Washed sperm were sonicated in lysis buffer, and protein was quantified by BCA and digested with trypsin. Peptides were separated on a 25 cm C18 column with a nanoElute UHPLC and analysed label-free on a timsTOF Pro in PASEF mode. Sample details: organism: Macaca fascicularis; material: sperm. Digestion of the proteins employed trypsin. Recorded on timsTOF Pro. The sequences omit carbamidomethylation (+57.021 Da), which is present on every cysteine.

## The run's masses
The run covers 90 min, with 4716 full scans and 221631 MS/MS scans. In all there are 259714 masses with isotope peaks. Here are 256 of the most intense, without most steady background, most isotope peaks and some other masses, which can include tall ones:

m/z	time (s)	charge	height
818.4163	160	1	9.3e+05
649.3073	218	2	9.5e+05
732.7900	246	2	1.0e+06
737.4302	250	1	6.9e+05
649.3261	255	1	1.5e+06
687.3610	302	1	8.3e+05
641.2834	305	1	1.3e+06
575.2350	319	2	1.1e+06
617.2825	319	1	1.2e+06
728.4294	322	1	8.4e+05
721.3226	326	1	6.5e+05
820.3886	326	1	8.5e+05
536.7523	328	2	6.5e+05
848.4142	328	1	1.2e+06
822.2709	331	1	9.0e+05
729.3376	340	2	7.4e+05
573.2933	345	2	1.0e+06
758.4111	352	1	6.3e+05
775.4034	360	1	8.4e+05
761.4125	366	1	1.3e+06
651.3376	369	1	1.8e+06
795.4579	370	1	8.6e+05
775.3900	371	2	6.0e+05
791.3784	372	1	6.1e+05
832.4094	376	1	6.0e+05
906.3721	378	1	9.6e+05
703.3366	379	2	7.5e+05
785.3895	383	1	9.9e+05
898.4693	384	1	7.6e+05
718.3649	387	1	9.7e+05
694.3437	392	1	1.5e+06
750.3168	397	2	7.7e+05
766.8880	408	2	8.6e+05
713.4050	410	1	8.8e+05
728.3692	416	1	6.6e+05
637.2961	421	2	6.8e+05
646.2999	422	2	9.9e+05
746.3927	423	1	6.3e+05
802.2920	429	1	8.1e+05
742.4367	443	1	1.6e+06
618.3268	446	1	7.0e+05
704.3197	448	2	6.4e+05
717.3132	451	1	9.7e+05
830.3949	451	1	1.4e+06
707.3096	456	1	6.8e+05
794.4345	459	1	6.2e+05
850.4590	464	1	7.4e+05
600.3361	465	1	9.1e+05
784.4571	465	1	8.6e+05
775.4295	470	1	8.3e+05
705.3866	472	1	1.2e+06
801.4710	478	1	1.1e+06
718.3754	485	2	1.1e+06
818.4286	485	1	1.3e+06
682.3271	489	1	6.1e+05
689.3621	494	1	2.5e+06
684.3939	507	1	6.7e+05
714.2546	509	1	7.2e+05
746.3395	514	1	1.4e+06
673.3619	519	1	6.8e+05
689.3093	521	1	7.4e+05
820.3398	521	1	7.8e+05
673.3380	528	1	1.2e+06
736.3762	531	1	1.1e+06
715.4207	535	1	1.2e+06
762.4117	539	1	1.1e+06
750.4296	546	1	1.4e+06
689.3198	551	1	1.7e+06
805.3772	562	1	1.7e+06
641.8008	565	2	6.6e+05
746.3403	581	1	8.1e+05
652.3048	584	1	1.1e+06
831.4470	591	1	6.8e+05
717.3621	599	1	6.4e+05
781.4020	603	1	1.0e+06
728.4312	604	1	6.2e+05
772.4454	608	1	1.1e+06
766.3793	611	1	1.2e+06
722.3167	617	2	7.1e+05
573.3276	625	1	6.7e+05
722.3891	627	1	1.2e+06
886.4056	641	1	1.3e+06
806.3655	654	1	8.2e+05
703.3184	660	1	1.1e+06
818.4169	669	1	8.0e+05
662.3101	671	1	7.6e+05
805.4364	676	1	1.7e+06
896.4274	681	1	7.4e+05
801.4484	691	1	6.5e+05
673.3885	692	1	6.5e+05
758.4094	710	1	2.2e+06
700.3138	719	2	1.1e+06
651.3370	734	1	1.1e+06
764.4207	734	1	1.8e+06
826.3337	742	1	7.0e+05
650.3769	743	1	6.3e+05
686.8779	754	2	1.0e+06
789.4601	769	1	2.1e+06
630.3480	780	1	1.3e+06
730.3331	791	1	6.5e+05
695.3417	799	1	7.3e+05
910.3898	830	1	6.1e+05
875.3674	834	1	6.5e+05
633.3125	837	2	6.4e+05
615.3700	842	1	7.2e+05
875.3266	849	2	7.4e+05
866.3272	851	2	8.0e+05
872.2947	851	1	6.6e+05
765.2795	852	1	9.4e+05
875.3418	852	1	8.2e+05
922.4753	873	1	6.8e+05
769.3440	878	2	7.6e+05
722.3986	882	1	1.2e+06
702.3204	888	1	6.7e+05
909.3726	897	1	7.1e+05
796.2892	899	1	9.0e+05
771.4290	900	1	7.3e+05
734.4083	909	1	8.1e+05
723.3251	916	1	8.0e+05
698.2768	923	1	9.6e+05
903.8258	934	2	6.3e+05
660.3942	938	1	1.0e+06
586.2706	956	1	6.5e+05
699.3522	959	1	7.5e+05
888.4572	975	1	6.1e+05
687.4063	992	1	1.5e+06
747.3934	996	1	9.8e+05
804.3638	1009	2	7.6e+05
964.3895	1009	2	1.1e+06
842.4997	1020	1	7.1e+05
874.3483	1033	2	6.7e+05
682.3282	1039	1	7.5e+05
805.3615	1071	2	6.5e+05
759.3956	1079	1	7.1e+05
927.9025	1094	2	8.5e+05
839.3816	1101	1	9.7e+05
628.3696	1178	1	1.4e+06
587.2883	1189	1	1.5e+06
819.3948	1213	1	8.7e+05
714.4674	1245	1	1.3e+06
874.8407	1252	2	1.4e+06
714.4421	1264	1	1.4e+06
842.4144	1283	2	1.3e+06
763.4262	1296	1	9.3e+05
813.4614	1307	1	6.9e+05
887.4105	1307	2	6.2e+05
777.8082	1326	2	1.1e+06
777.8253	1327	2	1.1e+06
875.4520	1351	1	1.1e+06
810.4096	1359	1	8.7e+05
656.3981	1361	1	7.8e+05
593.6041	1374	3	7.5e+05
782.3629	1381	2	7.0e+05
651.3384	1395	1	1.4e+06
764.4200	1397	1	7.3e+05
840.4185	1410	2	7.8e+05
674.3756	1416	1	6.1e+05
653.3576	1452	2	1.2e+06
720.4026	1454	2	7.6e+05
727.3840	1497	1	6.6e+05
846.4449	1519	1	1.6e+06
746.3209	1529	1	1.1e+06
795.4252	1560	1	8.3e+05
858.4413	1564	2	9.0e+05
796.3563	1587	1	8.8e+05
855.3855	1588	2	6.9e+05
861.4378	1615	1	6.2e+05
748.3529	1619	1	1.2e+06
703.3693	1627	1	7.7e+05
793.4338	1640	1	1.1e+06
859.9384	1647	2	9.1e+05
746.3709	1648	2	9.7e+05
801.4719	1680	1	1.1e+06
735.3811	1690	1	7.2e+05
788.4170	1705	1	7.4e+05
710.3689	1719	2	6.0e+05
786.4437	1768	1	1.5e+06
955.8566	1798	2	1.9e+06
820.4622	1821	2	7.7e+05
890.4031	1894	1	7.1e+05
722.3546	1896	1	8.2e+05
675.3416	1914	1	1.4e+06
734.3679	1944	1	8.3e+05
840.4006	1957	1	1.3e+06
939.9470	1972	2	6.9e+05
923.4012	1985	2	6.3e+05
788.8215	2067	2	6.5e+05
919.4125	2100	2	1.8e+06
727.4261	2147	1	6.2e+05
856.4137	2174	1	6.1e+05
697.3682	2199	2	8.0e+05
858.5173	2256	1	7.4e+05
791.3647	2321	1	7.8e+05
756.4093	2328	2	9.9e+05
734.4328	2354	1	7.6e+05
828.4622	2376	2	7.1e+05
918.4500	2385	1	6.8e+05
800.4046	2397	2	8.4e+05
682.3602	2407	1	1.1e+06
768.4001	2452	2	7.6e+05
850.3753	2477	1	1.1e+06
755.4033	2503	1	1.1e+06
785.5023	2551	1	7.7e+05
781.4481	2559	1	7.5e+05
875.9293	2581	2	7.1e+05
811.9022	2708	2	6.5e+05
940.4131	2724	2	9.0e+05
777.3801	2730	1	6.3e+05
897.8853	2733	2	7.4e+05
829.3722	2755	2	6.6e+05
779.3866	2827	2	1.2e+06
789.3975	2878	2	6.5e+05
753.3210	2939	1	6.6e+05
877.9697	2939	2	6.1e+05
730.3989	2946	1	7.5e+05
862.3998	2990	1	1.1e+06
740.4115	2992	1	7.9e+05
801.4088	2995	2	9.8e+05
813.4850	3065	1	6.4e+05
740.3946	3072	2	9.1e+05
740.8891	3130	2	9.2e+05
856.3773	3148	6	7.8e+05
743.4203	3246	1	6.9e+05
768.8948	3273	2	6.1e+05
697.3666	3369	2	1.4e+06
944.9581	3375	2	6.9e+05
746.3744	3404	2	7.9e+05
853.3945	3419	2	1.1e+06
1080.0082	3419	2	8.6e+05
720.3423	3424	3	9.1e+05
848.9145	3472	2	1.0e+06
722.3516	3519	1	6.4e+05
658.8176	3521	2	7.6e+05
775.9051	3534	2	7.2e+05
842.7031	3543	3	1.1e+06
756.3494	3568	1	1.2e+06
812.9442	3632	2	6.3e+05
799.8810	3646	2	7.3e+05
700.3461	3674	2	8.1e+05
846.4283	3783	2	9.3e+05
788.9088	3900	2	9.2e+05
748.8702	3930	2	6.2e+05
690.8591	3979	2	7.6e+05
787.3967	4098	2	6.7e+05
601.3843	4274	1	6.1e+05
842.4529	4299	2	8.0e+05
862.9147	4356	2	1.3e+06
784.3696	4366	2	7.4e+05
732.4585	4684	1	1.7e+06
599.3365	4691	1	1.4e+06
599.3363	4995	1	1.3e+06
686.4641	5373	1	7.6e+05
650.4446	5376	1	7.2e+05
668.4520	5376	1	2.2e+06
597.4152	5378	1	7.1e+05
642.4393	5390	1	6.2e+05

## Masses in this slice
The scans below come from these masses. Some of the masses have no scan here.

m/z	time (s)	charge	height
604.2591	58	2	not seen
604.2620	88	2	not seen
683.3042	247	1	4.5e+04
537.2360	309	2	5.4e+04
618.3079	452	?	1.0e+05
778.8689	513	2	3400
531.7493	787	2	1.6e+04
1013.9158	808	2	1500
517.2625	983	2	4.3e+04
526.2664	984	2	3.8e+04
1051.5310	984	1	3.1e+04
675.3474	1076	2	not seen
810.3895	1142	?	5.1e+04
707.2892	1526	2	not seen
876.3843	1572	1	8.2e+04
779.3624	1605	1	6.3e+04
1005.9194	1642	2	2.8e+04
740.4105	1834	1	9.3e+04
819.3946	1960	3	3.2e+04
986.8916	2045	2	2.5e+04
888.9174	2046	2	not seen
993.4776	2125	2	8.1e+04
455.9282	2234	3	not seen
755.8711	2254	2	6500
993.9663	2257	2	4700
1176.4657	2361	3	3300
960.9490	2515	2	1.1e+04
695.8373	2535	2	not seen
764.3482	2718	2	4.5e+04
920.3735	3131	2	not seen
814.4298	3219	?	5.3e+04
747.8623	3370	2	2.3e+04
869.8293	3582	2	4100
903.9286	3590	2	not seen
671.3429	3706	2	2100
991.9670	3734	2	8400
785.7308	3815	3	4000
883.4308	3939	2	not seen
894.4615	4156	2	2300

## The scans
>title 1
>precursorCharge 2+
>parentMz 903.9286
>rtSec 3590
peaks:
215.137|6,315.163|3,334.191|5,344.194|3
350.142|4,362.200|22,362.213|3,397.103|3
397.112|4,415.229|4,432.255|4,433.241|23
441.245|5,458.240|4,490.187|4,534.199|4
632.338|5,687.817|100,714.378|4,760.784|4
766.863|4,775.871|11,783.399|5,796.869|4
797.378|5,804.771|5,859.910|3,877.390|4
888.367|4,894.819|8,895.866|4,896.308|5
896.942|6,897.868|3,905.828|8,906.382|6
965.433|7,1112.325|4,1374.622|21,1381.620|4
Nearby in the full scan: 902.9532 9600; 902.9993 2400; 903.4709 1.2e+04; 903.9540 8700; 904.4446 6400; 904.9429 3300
Rank 1: TIFAPPNTSDMEAVWK
Reliability: very likely, 90%
Peak assignments: 687.82 is y12(2+); 433.24 is b4; 362.20 is b3; 1374.62 is y12; 965.43 is y8; 215.14 is b2; 632.34 is y5; 797.38 is y14(2+) M+1; 415.23 is b4-18; 796.87 is y14(2+); 432.26 is y3; 344.19 is b3-18

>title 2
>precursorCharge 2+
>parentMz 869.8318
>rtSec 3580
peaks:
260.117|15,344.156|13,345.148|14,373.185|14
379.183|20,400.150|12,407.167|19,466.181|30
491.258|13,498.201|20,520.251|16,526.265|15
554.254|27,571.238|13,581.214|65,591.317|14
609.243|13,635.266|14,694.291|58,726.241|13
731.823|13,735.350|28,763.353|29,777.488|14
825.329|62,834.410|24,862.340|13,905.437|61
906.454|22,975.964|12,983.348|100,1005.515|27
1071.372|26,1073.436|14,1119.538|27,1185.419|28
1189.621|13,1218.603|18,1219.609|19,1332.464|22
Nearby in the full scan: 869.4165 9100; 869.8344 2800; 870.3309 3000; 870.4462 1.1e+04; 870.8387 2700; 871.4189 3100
Rank 1: ATSFFD[Dehydrated]SCM[Oxidation]LDMCR
Reliability: long shot, 20%
Alternatives: ATSFFDS[Dehydrated]CM[Oxidation]LDMCR - long shot, 20%
Peak assignments (first sequence): 983.35 is y7-18; 581.21 is y4; 694.29 is y5; 466.18 is y3; 1185.42 is y9; 554.25 is b5; 1071.37 is y8-17; 1332.46 is y10; 260.12 is b3

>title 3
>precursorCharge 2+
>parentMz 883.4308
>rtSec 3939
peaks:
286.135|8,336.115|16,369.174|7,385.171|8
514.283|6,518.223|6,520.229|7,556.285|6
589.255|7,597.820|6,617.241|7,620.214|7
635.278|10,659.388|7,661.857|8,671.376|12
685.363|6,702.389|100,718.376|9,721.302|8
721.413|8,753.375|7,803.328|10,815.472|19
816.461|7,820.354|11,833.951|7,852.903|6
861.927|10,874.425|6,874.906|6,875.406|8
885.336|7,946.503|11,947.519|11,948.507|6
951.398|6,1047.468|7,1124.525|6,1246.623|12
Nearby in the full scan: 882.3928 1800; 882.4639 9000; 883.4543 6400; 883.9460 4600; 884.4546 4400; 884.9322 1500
Rank 1: YGDLANWMIPGK[Carbamyl]MVK
Reliability: long shot, 35%
Peak assignments: 702.39 is y6; 815.47 is y7; 336.12 is b3; 1246.62 is y10; 820.35 is b7; 946.50 is y8; 803.33 is b7-17; 286.14 is GDL internal; 520.23 is b5; 685.36 is y6-17; 556.29 is PGK[Carbamyl]MV internal; 951.40 is b8; 874.43 is prec-18(2+)

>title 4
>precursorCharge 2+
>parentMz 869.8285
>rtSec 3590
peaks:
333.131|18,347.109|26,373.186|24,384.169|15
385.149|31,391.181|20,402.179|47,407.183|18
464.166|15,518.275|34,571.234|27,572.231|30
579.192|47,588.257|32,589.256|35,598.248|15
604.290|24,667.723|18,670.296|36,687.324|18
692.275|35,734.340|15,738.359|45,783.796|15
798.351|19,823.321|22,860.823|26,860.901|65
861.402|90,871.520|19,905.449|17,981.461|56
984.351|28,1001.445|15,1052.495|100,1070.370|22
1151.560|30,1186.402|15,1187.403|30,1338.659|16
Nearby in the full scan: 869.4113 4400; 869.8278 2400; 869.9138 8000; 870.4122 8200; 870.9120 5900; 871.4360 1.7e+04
Rank 1: ATSFFDSCMLD[Dehydrated]M[Oxidation]CR
Reliability: long shot, 30%
Peak assignments: 579.19 is y4; 692.28 is y5; 860.82 is prec-18(2+); 823.32 is y6; 1070.37 is y8; 407.18 is b4; 464.17 is y3-18; 783.80 is y12(2+)

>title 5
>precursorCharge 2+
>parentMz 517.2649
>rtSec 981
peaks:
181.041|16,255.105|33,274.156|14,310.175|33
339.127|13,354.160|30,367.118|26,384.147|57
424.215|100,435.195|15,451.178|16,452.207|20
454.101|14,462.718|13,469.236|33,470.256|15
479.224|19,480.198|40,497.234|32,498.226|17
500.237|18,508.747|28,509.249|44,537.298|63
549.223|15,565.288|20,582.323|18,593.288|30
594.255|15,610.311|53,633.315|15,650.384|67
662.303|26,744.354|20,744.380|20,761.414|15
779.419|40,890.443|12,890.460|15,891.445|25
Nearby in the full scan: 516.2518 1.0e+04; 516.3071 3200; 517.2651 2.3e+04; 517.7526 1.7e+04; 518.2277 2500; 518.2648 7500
Rank 1: GS[Dehydrated]QELLNYK
Reliability: very likely, 85%
Peak assignments: 424.22 is y3; 650.38 is y5; 537.30 is y4; 384.15 is b4; 610.31 is b6; 480.20 is b5-17; 779.42 is y6; 255.11 is b3; 469.24 is a5; 310.18 is y2; 497.23 is b5; 593.29 is b6-17; 508.75 is prec-17(2+); 367.12 is b4-17; 479.22 is b5-18; 890.46 is y7-17; 470.26 is ELLN internal; 761.41 is y6-18

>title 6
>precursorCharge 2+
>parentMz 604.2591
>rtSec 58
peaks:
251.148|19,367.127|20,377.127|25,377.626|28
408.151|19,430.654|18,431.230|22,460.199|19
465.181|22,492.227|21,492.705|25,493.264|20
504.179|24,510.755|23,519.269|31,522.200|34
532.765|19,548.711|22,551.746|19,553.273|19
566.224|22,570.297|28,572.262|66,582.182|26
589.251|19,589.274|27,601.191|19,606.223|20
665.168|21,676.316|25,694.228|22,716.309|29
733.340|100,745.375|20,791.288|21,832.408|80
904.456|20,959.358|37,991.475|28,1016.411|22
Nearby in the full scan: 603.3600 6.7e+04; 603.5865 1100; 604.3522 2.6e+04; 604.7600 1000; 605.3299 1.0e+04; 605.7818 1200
Rank 1: GCSAVGAQN[Deamidated]SQK
Reliability: long shot, 15%
Alternatives: GCSAVGAQNSQ[Deamidated]K - long shot, 5%; GCSAVGAQ[Deamidated]NSQK - long shot, 5%
Peak assignments (first sequence): 733.34 is y7; 832.41 is y8; 716.31 is y7-17; 676.32 is y6; 460.20 is y4-17

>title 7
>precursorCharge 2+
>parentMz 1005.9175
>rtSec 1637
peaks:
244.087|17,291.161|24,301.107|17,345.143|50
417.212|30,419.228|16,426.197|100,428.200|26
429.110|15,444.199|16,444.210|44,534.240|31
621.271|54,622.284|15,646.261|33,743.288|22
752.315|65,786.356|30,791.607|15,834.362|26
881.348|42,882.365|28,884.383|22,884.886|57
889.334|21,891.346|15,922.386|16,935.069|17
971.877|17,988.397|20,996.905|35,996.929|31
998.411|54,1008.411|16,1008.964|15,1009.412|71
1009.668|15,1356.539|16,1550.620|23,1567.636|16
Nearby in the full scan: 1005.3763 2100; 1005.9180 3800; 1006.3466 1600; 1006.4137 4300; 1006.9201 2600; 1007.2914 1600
Rank 1: DQTVSDNELQEMSDQGSK
Reliability: very likely, 90%
Peak assignments: 426.20 is b4-18; 1009.41 is y9; 752.32 is y7; 621.27 is y6; 345.14 is b3; 444.21 is b4; 881.35 is y8; 646.26 is b6; 534.24 is y5; 996.93 is prec-18(2+); 291.16 is y3; 1550.62 is y14-17; 743.29 is b7-17; 884.38 is y16(2+); 889.33 is b8; 244.09 is b2; 419.23 is y4; 1567.64 is y14

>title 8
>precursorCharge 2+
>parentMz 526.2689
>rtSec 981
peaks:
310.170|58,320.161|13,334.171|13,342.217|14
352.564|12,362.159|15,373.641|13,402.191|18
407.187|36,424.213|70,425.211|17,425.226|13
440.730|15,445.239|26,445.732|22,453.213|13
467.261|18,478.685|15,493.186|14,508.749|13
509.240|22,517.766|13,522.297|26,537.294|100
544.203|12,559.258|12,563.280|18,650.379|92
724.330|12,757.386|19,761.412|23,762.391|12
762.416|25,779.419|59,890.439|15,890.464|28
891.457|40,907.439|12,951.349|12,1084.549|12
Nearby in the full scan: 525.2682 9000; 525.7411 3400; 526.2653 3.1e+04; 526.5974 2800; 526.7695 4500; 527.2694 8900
Against scan 5, this peptide measures about 18.01 Da heavier. The peaks in common include that scan's y2, y3, y4, y5 and y6.
Rank 1: GSQELLNYK
Reliability: near certain, 99%
Peak assignments: 537.29 is y4; 650.38 is y5; 424.21 is y3; 779.42 is y6; 310.17 is y2; 407.19 is y3-17; 445.24 is y7-18(2+); 761.41 is y6-18; 445.73 is y7-17(2+); 890.44 is y7-17; 762.39 is y6-17

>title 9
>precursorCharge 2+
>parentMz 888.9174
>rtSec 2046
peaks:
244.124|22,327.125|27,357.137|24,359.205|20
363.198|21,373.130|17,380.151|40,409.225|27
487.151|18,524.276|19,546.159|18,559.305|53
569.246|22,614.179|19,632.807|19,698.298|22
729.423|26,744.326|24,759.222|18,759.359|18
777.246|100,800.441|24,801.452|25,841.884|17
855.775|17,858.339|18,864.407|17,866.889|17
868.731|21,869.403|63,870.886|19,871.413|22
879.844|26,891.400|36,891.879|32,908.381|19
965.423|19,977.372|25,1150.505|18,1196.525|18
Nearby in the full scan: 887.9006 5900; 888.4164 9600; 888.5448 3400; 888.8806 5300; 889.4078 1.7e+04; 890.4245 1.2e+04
Rank 1: TAAETDMDAAAGLPVSTR
Reliability: toss-up, 60%
Peak assignments: 729.42 is y7; 977.37 is b10; 363.20 is y3

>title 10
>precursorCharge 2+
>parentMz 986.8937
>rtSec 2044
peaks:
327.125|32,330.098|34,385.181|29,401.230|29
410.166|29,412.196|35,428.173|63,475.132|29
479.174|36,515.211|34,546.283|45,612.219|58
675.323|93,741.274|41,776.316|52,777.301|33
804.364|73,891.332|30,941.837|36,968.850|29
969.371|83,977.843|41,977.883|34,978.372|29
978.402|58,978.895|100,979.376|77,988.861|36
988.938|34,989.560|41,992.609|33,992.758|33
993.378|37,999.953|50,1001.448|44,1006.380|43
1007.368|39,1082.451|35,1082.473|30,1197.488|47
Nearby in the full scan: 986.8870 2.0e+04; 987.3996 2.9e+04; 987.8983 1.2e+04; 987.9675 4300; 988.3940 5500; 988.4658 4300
Rank 1: GPGDTSNFDDYEEEEIR
Reliability: near certain, 99%
Peak assignments: 675.32 is y5; 804.36 is y6; 428.17 is b5; 978.40 is prec-17(2+); 612.22 is b7-17; 776.32 is b8; 1197.49 is y9; 546.28 is y4; 1006.38 is b10; 515.21 is b6; 977.88 is prec-18(2+); 327.13 is b4; 1082.47 is y8; 891.33 is b9; 978.37 is a10; 410.17 is b5-18

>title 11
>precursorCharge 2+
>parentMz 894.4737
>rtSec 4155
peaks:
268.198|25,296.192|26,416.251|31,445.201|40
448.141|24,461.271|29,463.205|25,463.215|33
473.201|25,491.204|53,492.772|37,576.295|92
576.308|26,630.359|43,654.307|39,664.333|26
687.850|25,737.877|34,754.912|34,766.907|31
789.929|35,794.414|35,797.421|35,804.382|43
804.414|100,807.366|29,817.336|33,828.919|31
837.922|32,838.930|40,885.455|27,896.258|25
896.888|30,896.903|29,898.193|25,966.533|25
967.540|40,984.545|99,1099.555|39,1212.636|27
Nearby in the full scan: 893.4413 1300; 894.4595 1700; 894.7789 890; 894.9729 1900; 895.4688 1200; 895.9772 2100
Rank 1: LSLFDIDPEKPSWLK
Reliability: very likely, 90%
Peak assignments: 804.41 is b7; 984.55 is y8; 630.36 is y5; 967.54 is y8-17; 1099.56 is y9; 492.77 is y8(2+); 794.41 is y13(2+); 737.88 is y12(2+); 463.22 is SLFD internal; 837.92 is y14(2+); 828.92 is y14-18(2+); 461.27 is b4; 1212.64 is y10; 885.46 is prec-18(2+); 576.31 is b5; 296.19 is b3-18; 664.33 is y11(2+); 966.53 is y8-18

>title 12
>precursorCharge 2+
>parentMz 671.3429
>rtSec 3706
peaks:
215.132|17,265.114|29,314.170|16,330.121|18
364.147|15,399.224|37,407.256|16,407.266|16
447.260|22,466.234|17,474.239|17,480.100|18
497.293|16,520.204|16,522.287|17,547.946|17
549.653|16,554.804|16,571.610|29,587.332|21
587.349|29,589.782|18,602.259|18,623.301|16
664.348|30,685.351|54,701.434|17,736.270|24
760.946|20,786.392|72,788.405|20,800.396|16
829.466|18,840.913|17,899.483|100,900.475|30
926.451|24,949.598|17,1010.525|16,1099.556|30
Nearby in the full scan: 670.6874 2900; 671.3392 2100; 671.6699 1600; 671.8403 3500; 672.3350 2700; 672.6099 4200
Rank 1: ELAEITYDIFK
Reliability: near certain, 99%
Peak assignments: 899.48 is y7; 786.39 is y6; 685.35 is y5; 1099.56 is y9; 522.29 is y4; 407.27 is y3; 314.17 is b3; 1010.53 is y8-18

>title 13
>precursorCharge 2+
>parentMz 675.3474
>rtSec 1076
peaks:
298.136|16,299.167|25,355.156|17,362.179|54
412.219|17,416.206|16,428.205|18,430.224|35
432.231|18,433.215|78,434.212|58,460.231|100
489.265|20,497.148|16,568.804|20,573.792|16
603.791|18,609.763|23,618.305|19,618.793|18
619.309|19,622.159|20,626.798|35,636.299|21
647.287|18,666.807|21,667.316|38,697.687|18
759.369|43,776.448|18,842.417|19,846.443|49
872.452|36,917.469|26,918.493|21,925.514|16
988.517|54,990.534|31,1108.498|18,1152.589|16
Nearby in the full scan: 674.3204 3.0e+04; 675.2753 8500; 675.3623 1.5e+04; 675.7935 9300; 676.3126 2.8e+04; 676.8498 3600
Rank 1: [Glu->pyro-Glu]-EHIAASVSIPSEK
Reliability: long shot, 35%
Peak assignments: 460.23 is y4; 433.22 is b4; 362.18 is b3; 988.52 is y10; 846.44 is y8; 759.37 is b8-18; 872.45 is b9-18; 917.47 is y9

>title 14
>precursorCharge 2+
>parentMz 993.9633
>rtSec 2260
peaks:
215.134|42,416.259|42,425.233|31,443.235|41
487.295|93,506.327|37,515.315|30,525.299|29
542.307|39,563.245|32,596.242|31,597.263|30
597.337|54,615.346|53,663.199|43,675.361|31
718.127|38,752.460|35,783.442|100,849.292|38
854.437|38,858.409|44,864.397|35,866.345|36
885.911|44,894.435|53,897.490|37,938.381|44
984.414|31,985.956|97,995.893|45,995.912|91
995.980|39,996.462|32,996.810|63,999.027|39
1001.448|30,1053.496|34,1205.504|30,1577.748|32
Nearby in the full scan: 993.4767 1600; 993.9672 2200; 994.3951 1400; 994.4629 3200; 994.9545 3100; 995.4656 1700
Rank 1: EILSVDCSAN[Deamidated]NPAQAQLR
Reliability: likely, 65%
Peak assignments: 783.44 is y7; 487.30 is y4; 215.13 is a2; 416.26 is y3; 897.49 is y8; 864.40 is y16-17(2+); 425.23 is b4-18

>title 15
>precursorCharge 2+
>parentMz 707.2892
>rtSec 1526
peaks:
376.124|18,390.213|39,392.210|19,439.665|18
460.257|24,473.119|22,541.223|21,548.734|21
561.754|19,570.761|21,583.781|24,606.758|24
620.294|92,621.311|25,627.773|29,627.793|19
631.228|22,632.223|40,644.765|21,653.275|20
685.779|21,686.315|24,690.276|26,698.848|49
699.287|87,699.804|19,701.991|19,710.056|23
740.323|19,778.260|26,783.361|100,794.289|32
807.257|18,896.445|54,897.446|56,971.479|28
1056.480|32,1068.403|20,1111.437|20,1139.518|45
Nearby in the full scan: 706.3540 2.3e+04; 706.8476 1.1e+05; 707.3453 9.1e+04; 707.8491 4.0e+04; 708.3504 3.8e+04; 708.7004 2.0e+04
Rank 1: CNT[Dehydrated]CIYTEGWK
Reliability: very likely, 90%
Peak assignments: 783.36 is y6; 620.29 is y5; 897.45 is y7 M+1; 896.45 is y7; 1139.52 is y9; 390.21 is y3; 794.29 is b6; 1056.48 is y8; 631.23 is b5; 561.75 is y9-17(2+)

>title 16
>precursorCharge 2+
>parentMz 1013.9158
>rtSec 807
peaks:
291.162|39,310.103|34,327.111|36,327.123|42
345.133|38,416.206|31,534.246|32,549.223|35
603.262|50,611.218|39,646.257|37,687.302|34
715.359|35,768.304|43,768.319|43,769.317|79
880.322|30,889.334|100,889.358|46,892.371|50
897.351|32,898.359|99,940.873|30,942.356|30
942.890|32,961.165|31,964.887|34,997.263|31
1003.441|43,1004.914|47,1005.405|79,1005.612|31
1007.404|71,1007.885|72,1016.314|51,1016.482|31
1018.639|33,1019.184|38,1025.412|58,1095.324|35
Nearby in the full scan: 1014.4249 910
Compared with scan 7, this peptide measures about 16.00 Da heavier. Recurring here: scan 7's b3, b6, y3 and y5. Moved by the same mass, divided by the ion's charge: scan 7's y7 to 768.32, y8 to 897.35, y9 to 1025.41, y16(2+) to 892.37.
Rank 1: DQTVSDNELQEM[Oxidation]SDQGSK
Reliability: very likely, 90%
Peak assignments: 1005.41 is prec-17(2+); 1007.40 is y9-18; 1025.41 is y9; 603.26 is y6-18; 892.37 is y16(2+); 1004.91 is prec-18(2+); 889.36 is b8; 768.32 is y7; 327.12 is b3-18; 291.16 is y3; 345.13 is b3; 646.26 is b6; 534.25 is y5; 897.35 is y8; 880.32 is y8-17

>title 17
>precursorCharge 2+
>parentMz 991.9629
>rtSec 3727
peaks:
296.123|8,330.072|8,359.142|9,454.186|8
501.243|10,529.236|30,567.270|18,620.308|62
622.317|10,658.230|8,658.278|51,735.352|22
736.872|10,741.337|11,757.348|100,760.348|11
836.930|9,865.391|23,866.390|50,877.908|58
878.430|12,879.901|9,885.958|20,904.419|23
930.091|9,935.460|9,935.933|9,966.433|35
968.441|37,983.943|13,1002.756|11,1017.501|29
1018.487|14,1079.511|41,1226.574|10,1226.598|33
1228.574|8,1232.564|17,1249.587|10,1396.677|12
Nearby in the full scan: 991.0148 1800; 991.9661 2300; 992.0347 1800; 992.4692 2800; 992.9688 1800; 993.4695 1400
Rank 1: LDPTCAVFITMNPGYAGR
Reliability: near certain, 99%
Peak assignments: 757.35 is b7; 620.31 is y6; 877.91 is y16(2+); 658.28 is b6; 1079.51 is y10; 966.43 is y9; 1226.60 is y11; 529.24 is PTCAV internal; 1017.50 is b9; 904.42 is b8; 865.39 is y8; 1396.68 is y13; 1249.59 is b11

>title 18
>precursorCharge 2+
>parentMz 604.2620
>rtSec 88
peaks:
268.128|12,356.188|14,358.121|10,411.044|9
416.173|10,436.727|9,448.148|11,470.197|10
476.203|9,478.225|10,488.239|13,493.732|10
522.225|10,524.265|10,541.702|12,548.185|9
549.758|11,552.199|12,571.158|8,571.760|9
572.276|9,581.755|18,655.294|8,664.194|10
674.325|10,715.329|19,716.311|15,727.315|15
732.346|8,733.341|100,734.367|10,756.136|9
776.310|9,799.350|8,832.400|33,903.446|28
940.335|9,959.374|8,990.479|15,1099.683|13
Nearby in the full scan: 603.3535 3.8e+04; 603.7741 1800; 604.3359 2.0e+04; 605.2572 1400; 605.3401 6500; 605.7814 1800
Rank 1: GCSAVGAQN[Deamidated]SQK
Reliability: long shot, 30%
Alternatives: GCSAVGAQ[Deamidated]NSQK - long shot, 15%; GCSAVGAQNSQ[Deamidated]K - long shot, 15%
Peak assignments (first sequence): 733.34 is y7; 832.40 is y8; 903.45 is y9; 715.33 is y7-18; 716.31 is y7-17; 990.48 is y10; 358.12 is b4-18

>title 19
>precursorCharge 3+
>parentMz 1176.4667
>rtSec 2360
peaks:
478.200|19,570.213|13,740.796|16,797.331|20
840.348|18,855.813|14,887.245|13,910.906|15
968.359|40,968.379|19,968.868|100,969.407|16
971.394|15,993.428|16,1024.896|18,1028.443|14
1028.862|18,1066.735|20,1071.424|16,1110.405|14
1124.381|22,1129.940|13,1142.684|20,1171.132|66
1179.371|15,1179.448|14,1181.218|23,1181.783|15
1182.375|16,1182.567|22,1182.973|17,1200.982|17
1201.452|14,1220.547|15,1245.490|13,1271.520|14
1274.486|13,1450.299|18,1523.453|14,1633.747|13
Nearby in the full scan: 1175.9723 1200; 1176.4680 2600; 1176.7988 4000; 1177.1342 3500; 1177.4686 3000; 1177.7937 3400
Rank 1: GFLCRPTQDECDLPEYCDGSSAECPADSYK
Reliability: toss-up, 60%
Peak assignments: 968.38 is y17(2+); 840.35 is y7; 1024.90 is y18(2+); 1200.98 is b20(2+); 969.41 is y8; 1071.42 is b17(2+); 1271.52 is y12

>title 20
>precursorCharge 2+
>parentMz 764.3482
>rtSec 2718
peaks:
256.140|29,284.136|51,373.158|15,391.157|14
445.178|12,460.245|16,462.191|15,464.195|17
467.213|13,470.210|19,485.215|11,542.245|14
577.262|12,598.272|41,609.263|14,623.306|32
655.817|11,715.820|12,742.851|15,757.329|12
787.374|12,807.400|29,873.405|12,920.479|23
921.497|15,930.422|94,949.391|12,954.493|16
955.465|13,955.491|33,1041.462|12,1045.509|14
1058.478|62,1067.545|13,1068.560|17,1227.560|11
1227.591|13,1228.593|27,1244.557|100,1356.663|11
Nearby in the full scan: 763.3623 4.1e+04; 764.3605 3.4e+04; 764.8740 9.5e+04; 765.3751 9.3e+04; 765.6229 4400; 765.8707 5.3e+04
Rank 1: PWWQGSYYEVGR
Reliability: near certain, 99%
Peak assignments: 1244.56 is y10; 930.42 is y8; 1058.48 is y9; 284.14 is b2; 598.27 is b4; 623.31 is y5; 256.14 is a2; 470.21 is b3; 460.25 is y4; 715.82 is y11(2+); 1041.46 is y9-17; 873.41 is y7

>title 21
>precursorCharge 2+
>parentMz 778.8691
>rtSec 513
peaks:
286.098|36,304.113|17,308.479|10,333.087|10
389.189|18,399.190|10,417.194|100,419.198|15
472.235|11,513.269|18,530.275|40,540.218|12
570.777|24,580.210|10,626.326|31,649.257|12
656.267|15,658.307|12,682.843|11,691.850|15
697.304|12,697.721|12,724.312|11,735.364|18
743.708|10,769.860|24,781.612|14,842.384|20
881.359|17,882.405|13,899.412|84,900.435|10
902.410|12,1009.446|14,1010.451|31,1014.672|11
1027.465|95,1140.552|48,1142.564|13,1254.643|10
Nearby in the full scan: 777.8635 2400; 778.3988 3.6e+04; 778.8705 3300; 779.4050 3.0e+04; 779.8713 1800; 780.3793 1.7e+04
Rank 1: SSELIQGTN[Deamidated]HQDVK
Reliability: very likely, 90%
Alternatives: SSELIQGTNHQ[Deamidated]DVK - long shot, 5%
Peak assignments (first sequence): 417.19 is b4; 1027.47 is y9; 899.41 is y8; 1140.55 is y10; 530.28 is b5; 286.10 is b3-18; 626.33 is y5; 1010.45 is y9-17; 570.78 is y10(2+); 769.86 is prec-18(2+); 842.38 is y7; 735.36 is y13(2+); 304.11 is b3; 691.85 is y12(2+); 1009.45 is y9-18; 882.41 is y8-17; 697.30 is b13-17(2+); 472.24 is y4-17; 682.84 is y12-18(2+); 724.31 is y6-17; 399.19 is b4-18

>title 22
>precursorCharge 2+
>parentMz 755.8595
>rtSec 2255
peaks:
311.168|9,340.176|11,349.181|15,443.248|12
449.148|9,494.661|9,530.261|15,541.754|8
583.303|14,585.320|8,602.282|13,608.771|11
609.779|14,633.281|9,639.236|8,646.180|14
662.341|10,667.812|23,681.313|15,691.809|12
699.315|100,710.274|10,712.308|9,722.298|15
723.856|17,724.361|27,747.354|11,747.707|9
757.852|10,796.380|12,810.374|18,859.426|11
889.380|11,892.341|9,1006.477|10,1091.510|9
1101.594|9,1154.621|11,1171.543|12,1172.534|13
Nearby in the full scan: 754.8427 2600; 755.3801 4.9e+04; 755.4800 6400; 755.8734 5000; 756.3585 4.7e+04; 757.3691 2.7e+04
Rank 1: IPETFNM[Oxidation]AEIMAK
Reliability: toss-up, 40%
Alternatives: IPETFNMAEIM[Oxidation]AK - long shot, 15%
Peak assignments (first sequence): 699.32 is y12(2+); 1171.54 is y10; 747.35 is prec-17(2+)

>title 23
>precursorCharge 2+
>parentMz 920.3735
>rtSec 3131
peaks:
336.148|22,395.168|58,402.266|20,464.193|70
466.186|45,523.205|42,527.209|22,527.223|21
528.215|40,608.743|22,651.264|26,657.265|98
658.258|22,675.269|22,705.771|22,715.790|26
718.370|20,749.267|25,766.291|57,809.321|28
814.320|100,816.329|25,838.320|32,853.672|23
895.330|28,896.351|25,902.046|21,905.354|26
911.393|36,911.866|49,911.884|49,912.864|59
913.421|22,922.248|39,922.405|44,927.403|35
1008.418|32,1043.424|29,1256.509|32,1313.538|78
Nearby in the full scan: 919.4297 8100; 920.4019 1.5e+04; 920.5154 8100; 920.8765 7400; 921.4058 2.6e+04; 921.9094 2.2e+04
Rank 1: EPWNPCELYQGMCR
Reliability: near certain, 99%
Peak assignments: 814.32 is y6; 657.27 is y10(2+); 1313.54 is y10; 395.17 is b3-18; 766.29 is b6-18; 911.87 is prec-17(2+); 466.19 is y3; 523.21 is y4; 911.39 is prec-18(2+); 927.40 is y7; 1008.42 is b8-18; 895.33 is b7-18; 651.26 is y5; 705.77 is y11-17(2+); 608.74 is y9(2+); 527.22 is b4

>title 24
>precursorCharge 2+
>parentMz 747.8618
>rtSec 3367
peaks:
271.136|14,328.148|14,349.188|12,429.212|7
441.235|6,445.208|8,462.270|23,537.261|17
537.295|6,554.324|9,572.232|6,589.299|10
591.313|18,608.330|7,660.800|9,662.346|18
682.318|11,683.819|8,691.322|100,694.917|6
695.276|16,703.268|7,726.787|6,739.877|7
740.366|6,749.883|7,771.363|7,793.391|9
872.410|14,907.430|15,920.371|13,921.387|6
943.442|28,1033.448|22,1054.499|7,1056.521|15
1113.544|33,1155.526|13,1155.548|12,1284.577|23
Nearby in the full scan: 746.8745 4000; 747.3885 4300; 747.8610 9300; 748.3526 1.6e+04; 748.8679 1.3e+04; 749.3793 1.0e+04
Rank 1: IPETFNMAEIMAK
Reliability: near certain, 99%
Peak assignments: 691.32 is y12(2+); 1284.58 is y11; 462.27 is y4; 1033.45 is b9; 591.31 is y5; 662.35 is y6; 907.43 is y8; 328.15 is PET internal; 349.19 is y3; 1155.55 is y10; 682.32 is y12-18(2+); 793.39 is y7; 445.21 is y8-18(2+); 1054.50 is y9; 441.24 is b4

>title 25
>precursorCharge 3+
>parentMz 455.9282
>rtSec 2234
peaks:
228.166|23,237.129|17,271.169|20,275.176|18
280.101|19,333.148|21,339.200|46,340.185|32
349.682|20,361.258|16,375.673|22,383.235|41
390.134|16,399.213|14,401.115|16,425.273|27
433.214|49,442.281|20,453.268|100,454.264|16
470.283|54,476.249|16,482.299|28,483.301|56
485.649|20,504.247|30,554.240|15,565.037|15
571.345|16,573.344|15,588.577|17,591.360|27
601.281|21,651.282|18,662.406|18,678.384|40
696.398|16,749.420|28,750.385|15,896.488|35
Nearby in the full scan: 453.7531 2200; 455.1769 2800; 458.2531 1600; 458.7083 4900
Rank 1: KLDLFAN[Ammonia-loss]VVHVK
Reliability: toss-up, 40%
Peak assignments: 453.27 is b4-17; 433.21 is N[Ammonia-loss]VVH internal; 339.20 is b3-18; 383.24 is y3; 678.38 is y6; 896.49 is y8; 340.19 is b3-17; 749.42 is y7; 482.30 is y4; 228.17 is y2-18

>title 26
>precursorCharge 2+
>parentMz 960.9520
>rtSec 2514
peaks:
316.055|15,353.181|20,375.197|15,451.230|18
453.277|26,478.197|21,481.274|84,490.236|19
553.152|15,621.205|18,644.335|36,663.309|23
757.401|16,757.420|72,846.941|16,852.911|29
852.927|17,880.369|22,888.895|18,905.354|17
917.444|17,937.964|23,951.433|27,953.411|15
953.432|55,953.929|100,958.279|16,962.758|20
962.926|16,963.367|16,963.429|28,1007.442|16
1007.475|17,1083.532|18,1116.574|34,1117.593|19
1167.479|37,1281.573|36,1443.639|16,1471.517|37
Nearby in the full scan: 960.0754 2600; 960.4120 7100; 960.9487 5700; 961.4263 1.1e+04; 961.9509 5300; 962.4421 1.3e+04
Rank 1: TDCGWGKPISESLESVR
Reliability: toss-up, 60%
Peak assignments: 1116.57 is y10; 852.93 is y15(2+)

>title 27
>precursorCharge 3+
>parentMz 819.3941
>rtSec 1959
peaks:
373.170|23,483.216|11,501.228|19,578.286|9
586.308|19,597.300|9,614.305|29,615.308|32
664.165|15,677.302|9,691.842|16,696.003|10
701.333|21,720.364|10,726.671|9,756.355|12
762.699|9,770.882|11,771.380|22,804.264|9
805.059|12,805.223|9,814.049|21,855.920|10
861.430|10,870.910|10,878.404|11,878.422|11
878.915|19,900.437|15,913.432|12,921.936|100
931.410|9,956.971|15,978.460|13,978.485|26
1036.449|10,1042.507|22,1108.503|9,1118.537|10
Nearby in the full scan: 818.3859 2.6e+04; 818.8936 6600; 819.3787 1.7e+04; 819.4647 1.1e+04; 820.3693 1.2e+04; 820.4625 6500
Rank 1: ATAEQISSQTGNK[Carbamyl]VHAIQCDVR
Reliability: long shot, 35%
Peak assignments: 921.94 is y16(2+); 614.31 is b6; 978.49 is y17(2+); 373.17 is b4; 1042.51 is y18(2+); 701.33 is b7; 501.23 is b5; 691.84 is y11(2+); 913.43 is y16-17(2+); 483.22 is b5-18; 878.42 is y15(2+); 770.88 is y13(2+); 720.36 is y12(2+); 861.43 is y7; 677.30 is y5; 597.30 is b6-17

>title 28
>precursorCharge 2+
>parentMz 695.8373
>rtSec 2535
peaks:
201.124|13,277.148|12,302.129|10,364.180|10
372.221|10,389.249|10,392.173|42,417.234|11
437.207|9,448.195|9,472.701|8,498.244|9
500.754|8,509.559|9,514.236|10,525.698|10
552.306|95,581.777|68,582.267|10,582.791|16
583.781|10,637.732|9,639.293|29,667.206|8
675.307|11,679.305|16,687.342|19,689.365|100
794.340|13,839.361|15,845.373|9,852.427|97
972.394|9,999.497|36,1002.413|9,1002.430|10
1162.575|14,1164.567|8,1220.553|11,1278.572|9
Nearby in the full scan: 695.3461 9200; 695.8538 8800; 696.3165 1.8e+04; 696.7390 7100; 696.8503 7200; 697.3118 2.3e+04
Rank 1: LDYFYHYLTR
Reliability: near certain, 99%
Peak assignments: 689.37 is y5; 852.43 is y6; 552.31 is y4; 581.78 is y8(2+); 392.17 is b3; 999.50 is y7; 639.29 is y9(2+); 839.36 is b6; 1162.58 is y8; 201.12 is a2; 1002.43 is b7; 389.25 is y3; 372.22 is y3-17; 364.18 is a3; 448.20 is FYH internal

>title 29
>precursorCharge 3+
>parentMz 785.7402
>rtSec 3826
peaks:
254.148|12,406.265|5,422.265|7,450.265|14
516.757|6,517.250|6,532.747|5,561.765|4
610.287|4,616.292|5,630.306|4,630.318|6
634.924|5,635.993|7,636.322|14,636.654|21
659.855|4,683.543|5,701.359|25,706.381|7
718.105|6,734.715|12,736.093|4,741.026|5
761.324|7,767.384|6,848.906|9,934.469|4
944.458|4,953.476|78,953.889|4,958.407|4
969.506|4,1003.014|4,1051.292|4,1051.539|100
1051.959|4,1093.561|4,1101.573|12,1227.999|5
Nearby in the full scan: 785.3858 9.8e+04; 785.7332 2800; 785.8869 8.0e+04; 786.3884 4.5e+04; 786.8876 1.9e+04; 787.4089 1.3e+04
Rank 1: GPVPVPLTSGLHYYTNLEELR
Reliability: toss-up, 60%
Peak assignments: 1051.54 is y18(2+); 953.48 is y16(2+); 701.36 is y18(3+); 450.27 is b5; 254.15 is b3; 1003.01 is y17(2+); 659.86 is b13(2+)

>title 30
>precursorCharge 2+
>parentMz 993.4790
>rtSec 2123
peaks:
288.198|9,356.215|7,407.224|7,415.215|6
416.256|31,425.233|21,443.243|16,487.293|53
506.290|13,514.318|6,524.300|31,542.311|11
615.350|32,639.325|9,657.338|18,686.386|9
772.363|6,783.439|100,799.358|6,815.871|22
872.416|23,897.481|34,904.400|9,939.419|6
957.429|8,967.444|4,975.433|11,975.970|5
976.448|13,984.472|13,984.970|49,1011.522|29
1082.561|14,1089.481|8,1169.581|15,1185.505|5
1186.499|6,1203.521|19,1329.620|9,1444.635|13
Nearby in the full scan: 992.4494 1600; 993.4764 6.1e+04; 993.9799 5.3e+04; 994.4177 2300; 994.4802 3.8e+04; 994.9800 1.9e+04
Rank 1: EILSVDCSANNPAQAQLR
Reliability: near certain, 99%
Peak assignments: 783.44 is y7; 487.29 is y4; 984.97 is prec-17(2+); 897.48 is y8; 615.35 is y5; 524.30 is b5-18; 416.26 is y3; 1011.52 is y9; 872.42 is y16(2+); 815.87 is y15(2+); 425.23 is b4-18; 1203.52 is b11; 657.34 is b6; 443.24 is b4; 1169.58 is y11; 1082.56 is y10; 984.47 is prec-18(2+); 1444.64 is y13; 542.31 is b5; 975.43 is b9; 639.33 is b6-18; 1329.62 is y12; 904.40 is b8; 288.20 is y2; 686.39 is y6; 957.43 is b9-18; 1089.48 is b10; 356.22 is b3; 415.22 is LSVD internal; 1186.50 is b11-17; 772.36 is y14(2+); 514.32 is a5; 799.36 is b7-18; 1185.51 is b11-18

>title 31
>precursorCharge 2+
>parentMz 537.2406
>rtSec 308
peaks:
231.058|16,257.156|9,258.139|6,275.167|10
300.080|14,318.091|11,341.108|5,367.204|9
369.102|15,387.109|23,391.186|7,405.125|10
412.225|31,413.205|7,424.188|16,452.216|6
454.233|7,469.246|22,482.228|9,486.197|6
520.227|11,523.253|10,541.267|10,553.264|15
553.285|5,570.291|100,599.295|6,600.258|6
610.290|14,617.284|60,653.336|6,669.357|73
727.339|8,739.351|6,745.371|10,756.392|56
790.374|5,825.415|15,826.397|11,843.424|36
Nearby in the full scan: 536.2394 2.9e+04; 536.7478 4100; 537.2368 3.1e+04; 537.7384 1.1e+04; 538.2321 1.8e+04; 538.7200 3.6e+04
Rank 1: DDSSVTGHQK
Reliability: near certain, 99%
Peak assignments: 570.29 is y5; 669.36 is y6; 756.39 is y7; 843.42 is y8; 412.23 is y3; 387.11 is b4-18; 469.25 is y4; 424.19 is TGHQ internal; 231.06 is b2; 553.26 is y5-17; 825.42 is y8-18; 300.08 is b3-18; 318.09 is b3; 826.40 is y8-17; 405.13 is b4; 275.17 is y2; 257.16 is y2-18; 413.21 is y8-18(2+); 258.14 is y2-17; 452.22 is y4-17

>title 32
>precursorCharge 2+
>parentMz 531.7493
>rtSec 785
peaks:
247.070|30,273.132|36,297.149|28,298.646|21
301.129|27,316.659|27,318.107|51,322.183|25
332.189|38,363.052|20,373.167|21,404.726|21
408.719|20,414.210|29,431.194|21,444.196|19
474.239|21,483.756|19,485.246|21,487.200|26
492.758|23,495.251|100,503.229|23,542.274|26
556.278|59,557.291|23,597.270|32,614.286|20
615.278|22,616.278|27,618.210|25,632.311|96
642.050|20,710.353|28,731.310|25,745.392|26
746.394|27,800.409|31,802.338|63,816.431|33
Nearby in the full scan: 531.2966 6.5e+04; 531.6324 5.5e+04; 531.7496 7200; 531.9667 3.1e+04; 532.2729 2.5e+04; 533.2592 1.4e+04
Rank 1: DMALHYANK
Reliability: near certain, 99%
Peak assignments: 495.25 is y4; 632.31 is y5; 802.34 is b7; 318.11 is b3; 332.19 is y3; 273.13 is HY-28 internal; 816.43 is y7; 247.07 is b2; 414.21 is LHY internal; 301.13 is HY internal; 316.66 is y5(2+); 745.39 is y6; 322.18 is ALH internal; 731.31 is b6; 615.28 is y5-17; 474.24 is y8(2+); 431.19 is b4; 485.25 is ALHY internal; 408.72 is y7(2+)

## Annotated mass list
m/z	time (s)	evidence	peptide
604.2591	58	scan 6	GCSAVGAQN[Deamidated]SQK (only a guess)
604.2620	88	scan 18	GCSAVGAQN[Deamidated]SQK (only a guess)
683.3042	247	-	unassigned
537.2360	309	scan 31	DDSSVTGHQK
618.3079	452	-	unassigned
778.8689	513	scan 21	SSELIQGTN[Deamidated]HQDVK (site uncertain)
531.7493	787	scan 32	DMALHYANK
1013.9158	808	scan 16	DQTVSDNELQEM[Oxidation]SDQGSK
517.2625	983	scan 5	GS[Dehydrated]QELLNYK
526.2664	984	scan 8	GSQELLNYK
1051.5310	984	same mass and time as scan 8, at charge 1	GSQELLNYK
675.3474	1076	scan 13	[Glu->pyro-Glu]-EHIAASVSIPSEK (only a guess)
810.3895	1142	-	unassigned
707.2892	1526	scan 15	CNT[Dehydrated]CIYTEGWK
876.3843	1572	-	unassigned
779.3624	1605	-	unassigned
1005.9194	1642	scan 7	DQTVSDNELQEMSDQGSK
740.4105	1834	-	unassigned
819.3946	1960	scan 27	ATAEQISSQTGNK[Carbamyl]VHAIQCDVR (only a guess)
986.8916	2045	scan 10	GPGDTSNFDDYEEEEIR
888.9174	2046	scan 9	TAAETDMDAAAGLPVSTR (uncertain)
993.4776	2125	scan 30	EILSVDCSANNPAQAQLR
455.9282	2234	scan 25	KLDLFAN[Ammonia-loss]VVHVK (only a guess)
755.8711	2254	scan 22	IPETFNM[Oxidation]AEIMAK (only a guess)
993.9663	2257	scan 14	EILSVDCSAN[Deamidated]NPAQAQLR (uncertain)
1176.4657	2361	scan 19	GFLCRPTQDECDLPEYCDGSSAECPADSYK (uncertain)
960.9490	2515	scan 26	TDCGWGKPISESLESVR (uncertain)
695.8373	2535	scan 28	LDYFYHYLTR
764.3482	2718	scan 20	PWWQGSYYEVGR
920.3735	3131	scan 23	EPWNPCELYQGMCR
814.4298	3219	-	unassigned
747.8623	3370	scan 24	IPETFNMAEIMAK
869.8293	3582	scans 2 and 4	ATSFFDSCMLD[Dehydrated]M[Oxidation]CR (only a guess)
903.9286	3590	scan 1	TIFAPPNTSDMEAVWK
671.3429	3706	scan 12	ELAEITYDIFK
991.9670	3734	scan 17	LDPTCAVFITMNPGYAGR
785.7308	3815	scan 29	GPVPVPLTSGLHYYTNLEELR (uncertain)
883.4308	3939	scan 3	YGDLANWMIPGK[Carbamyl]MVK (only a guess)
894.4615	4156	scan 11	LSLFDIDPEKPSWLK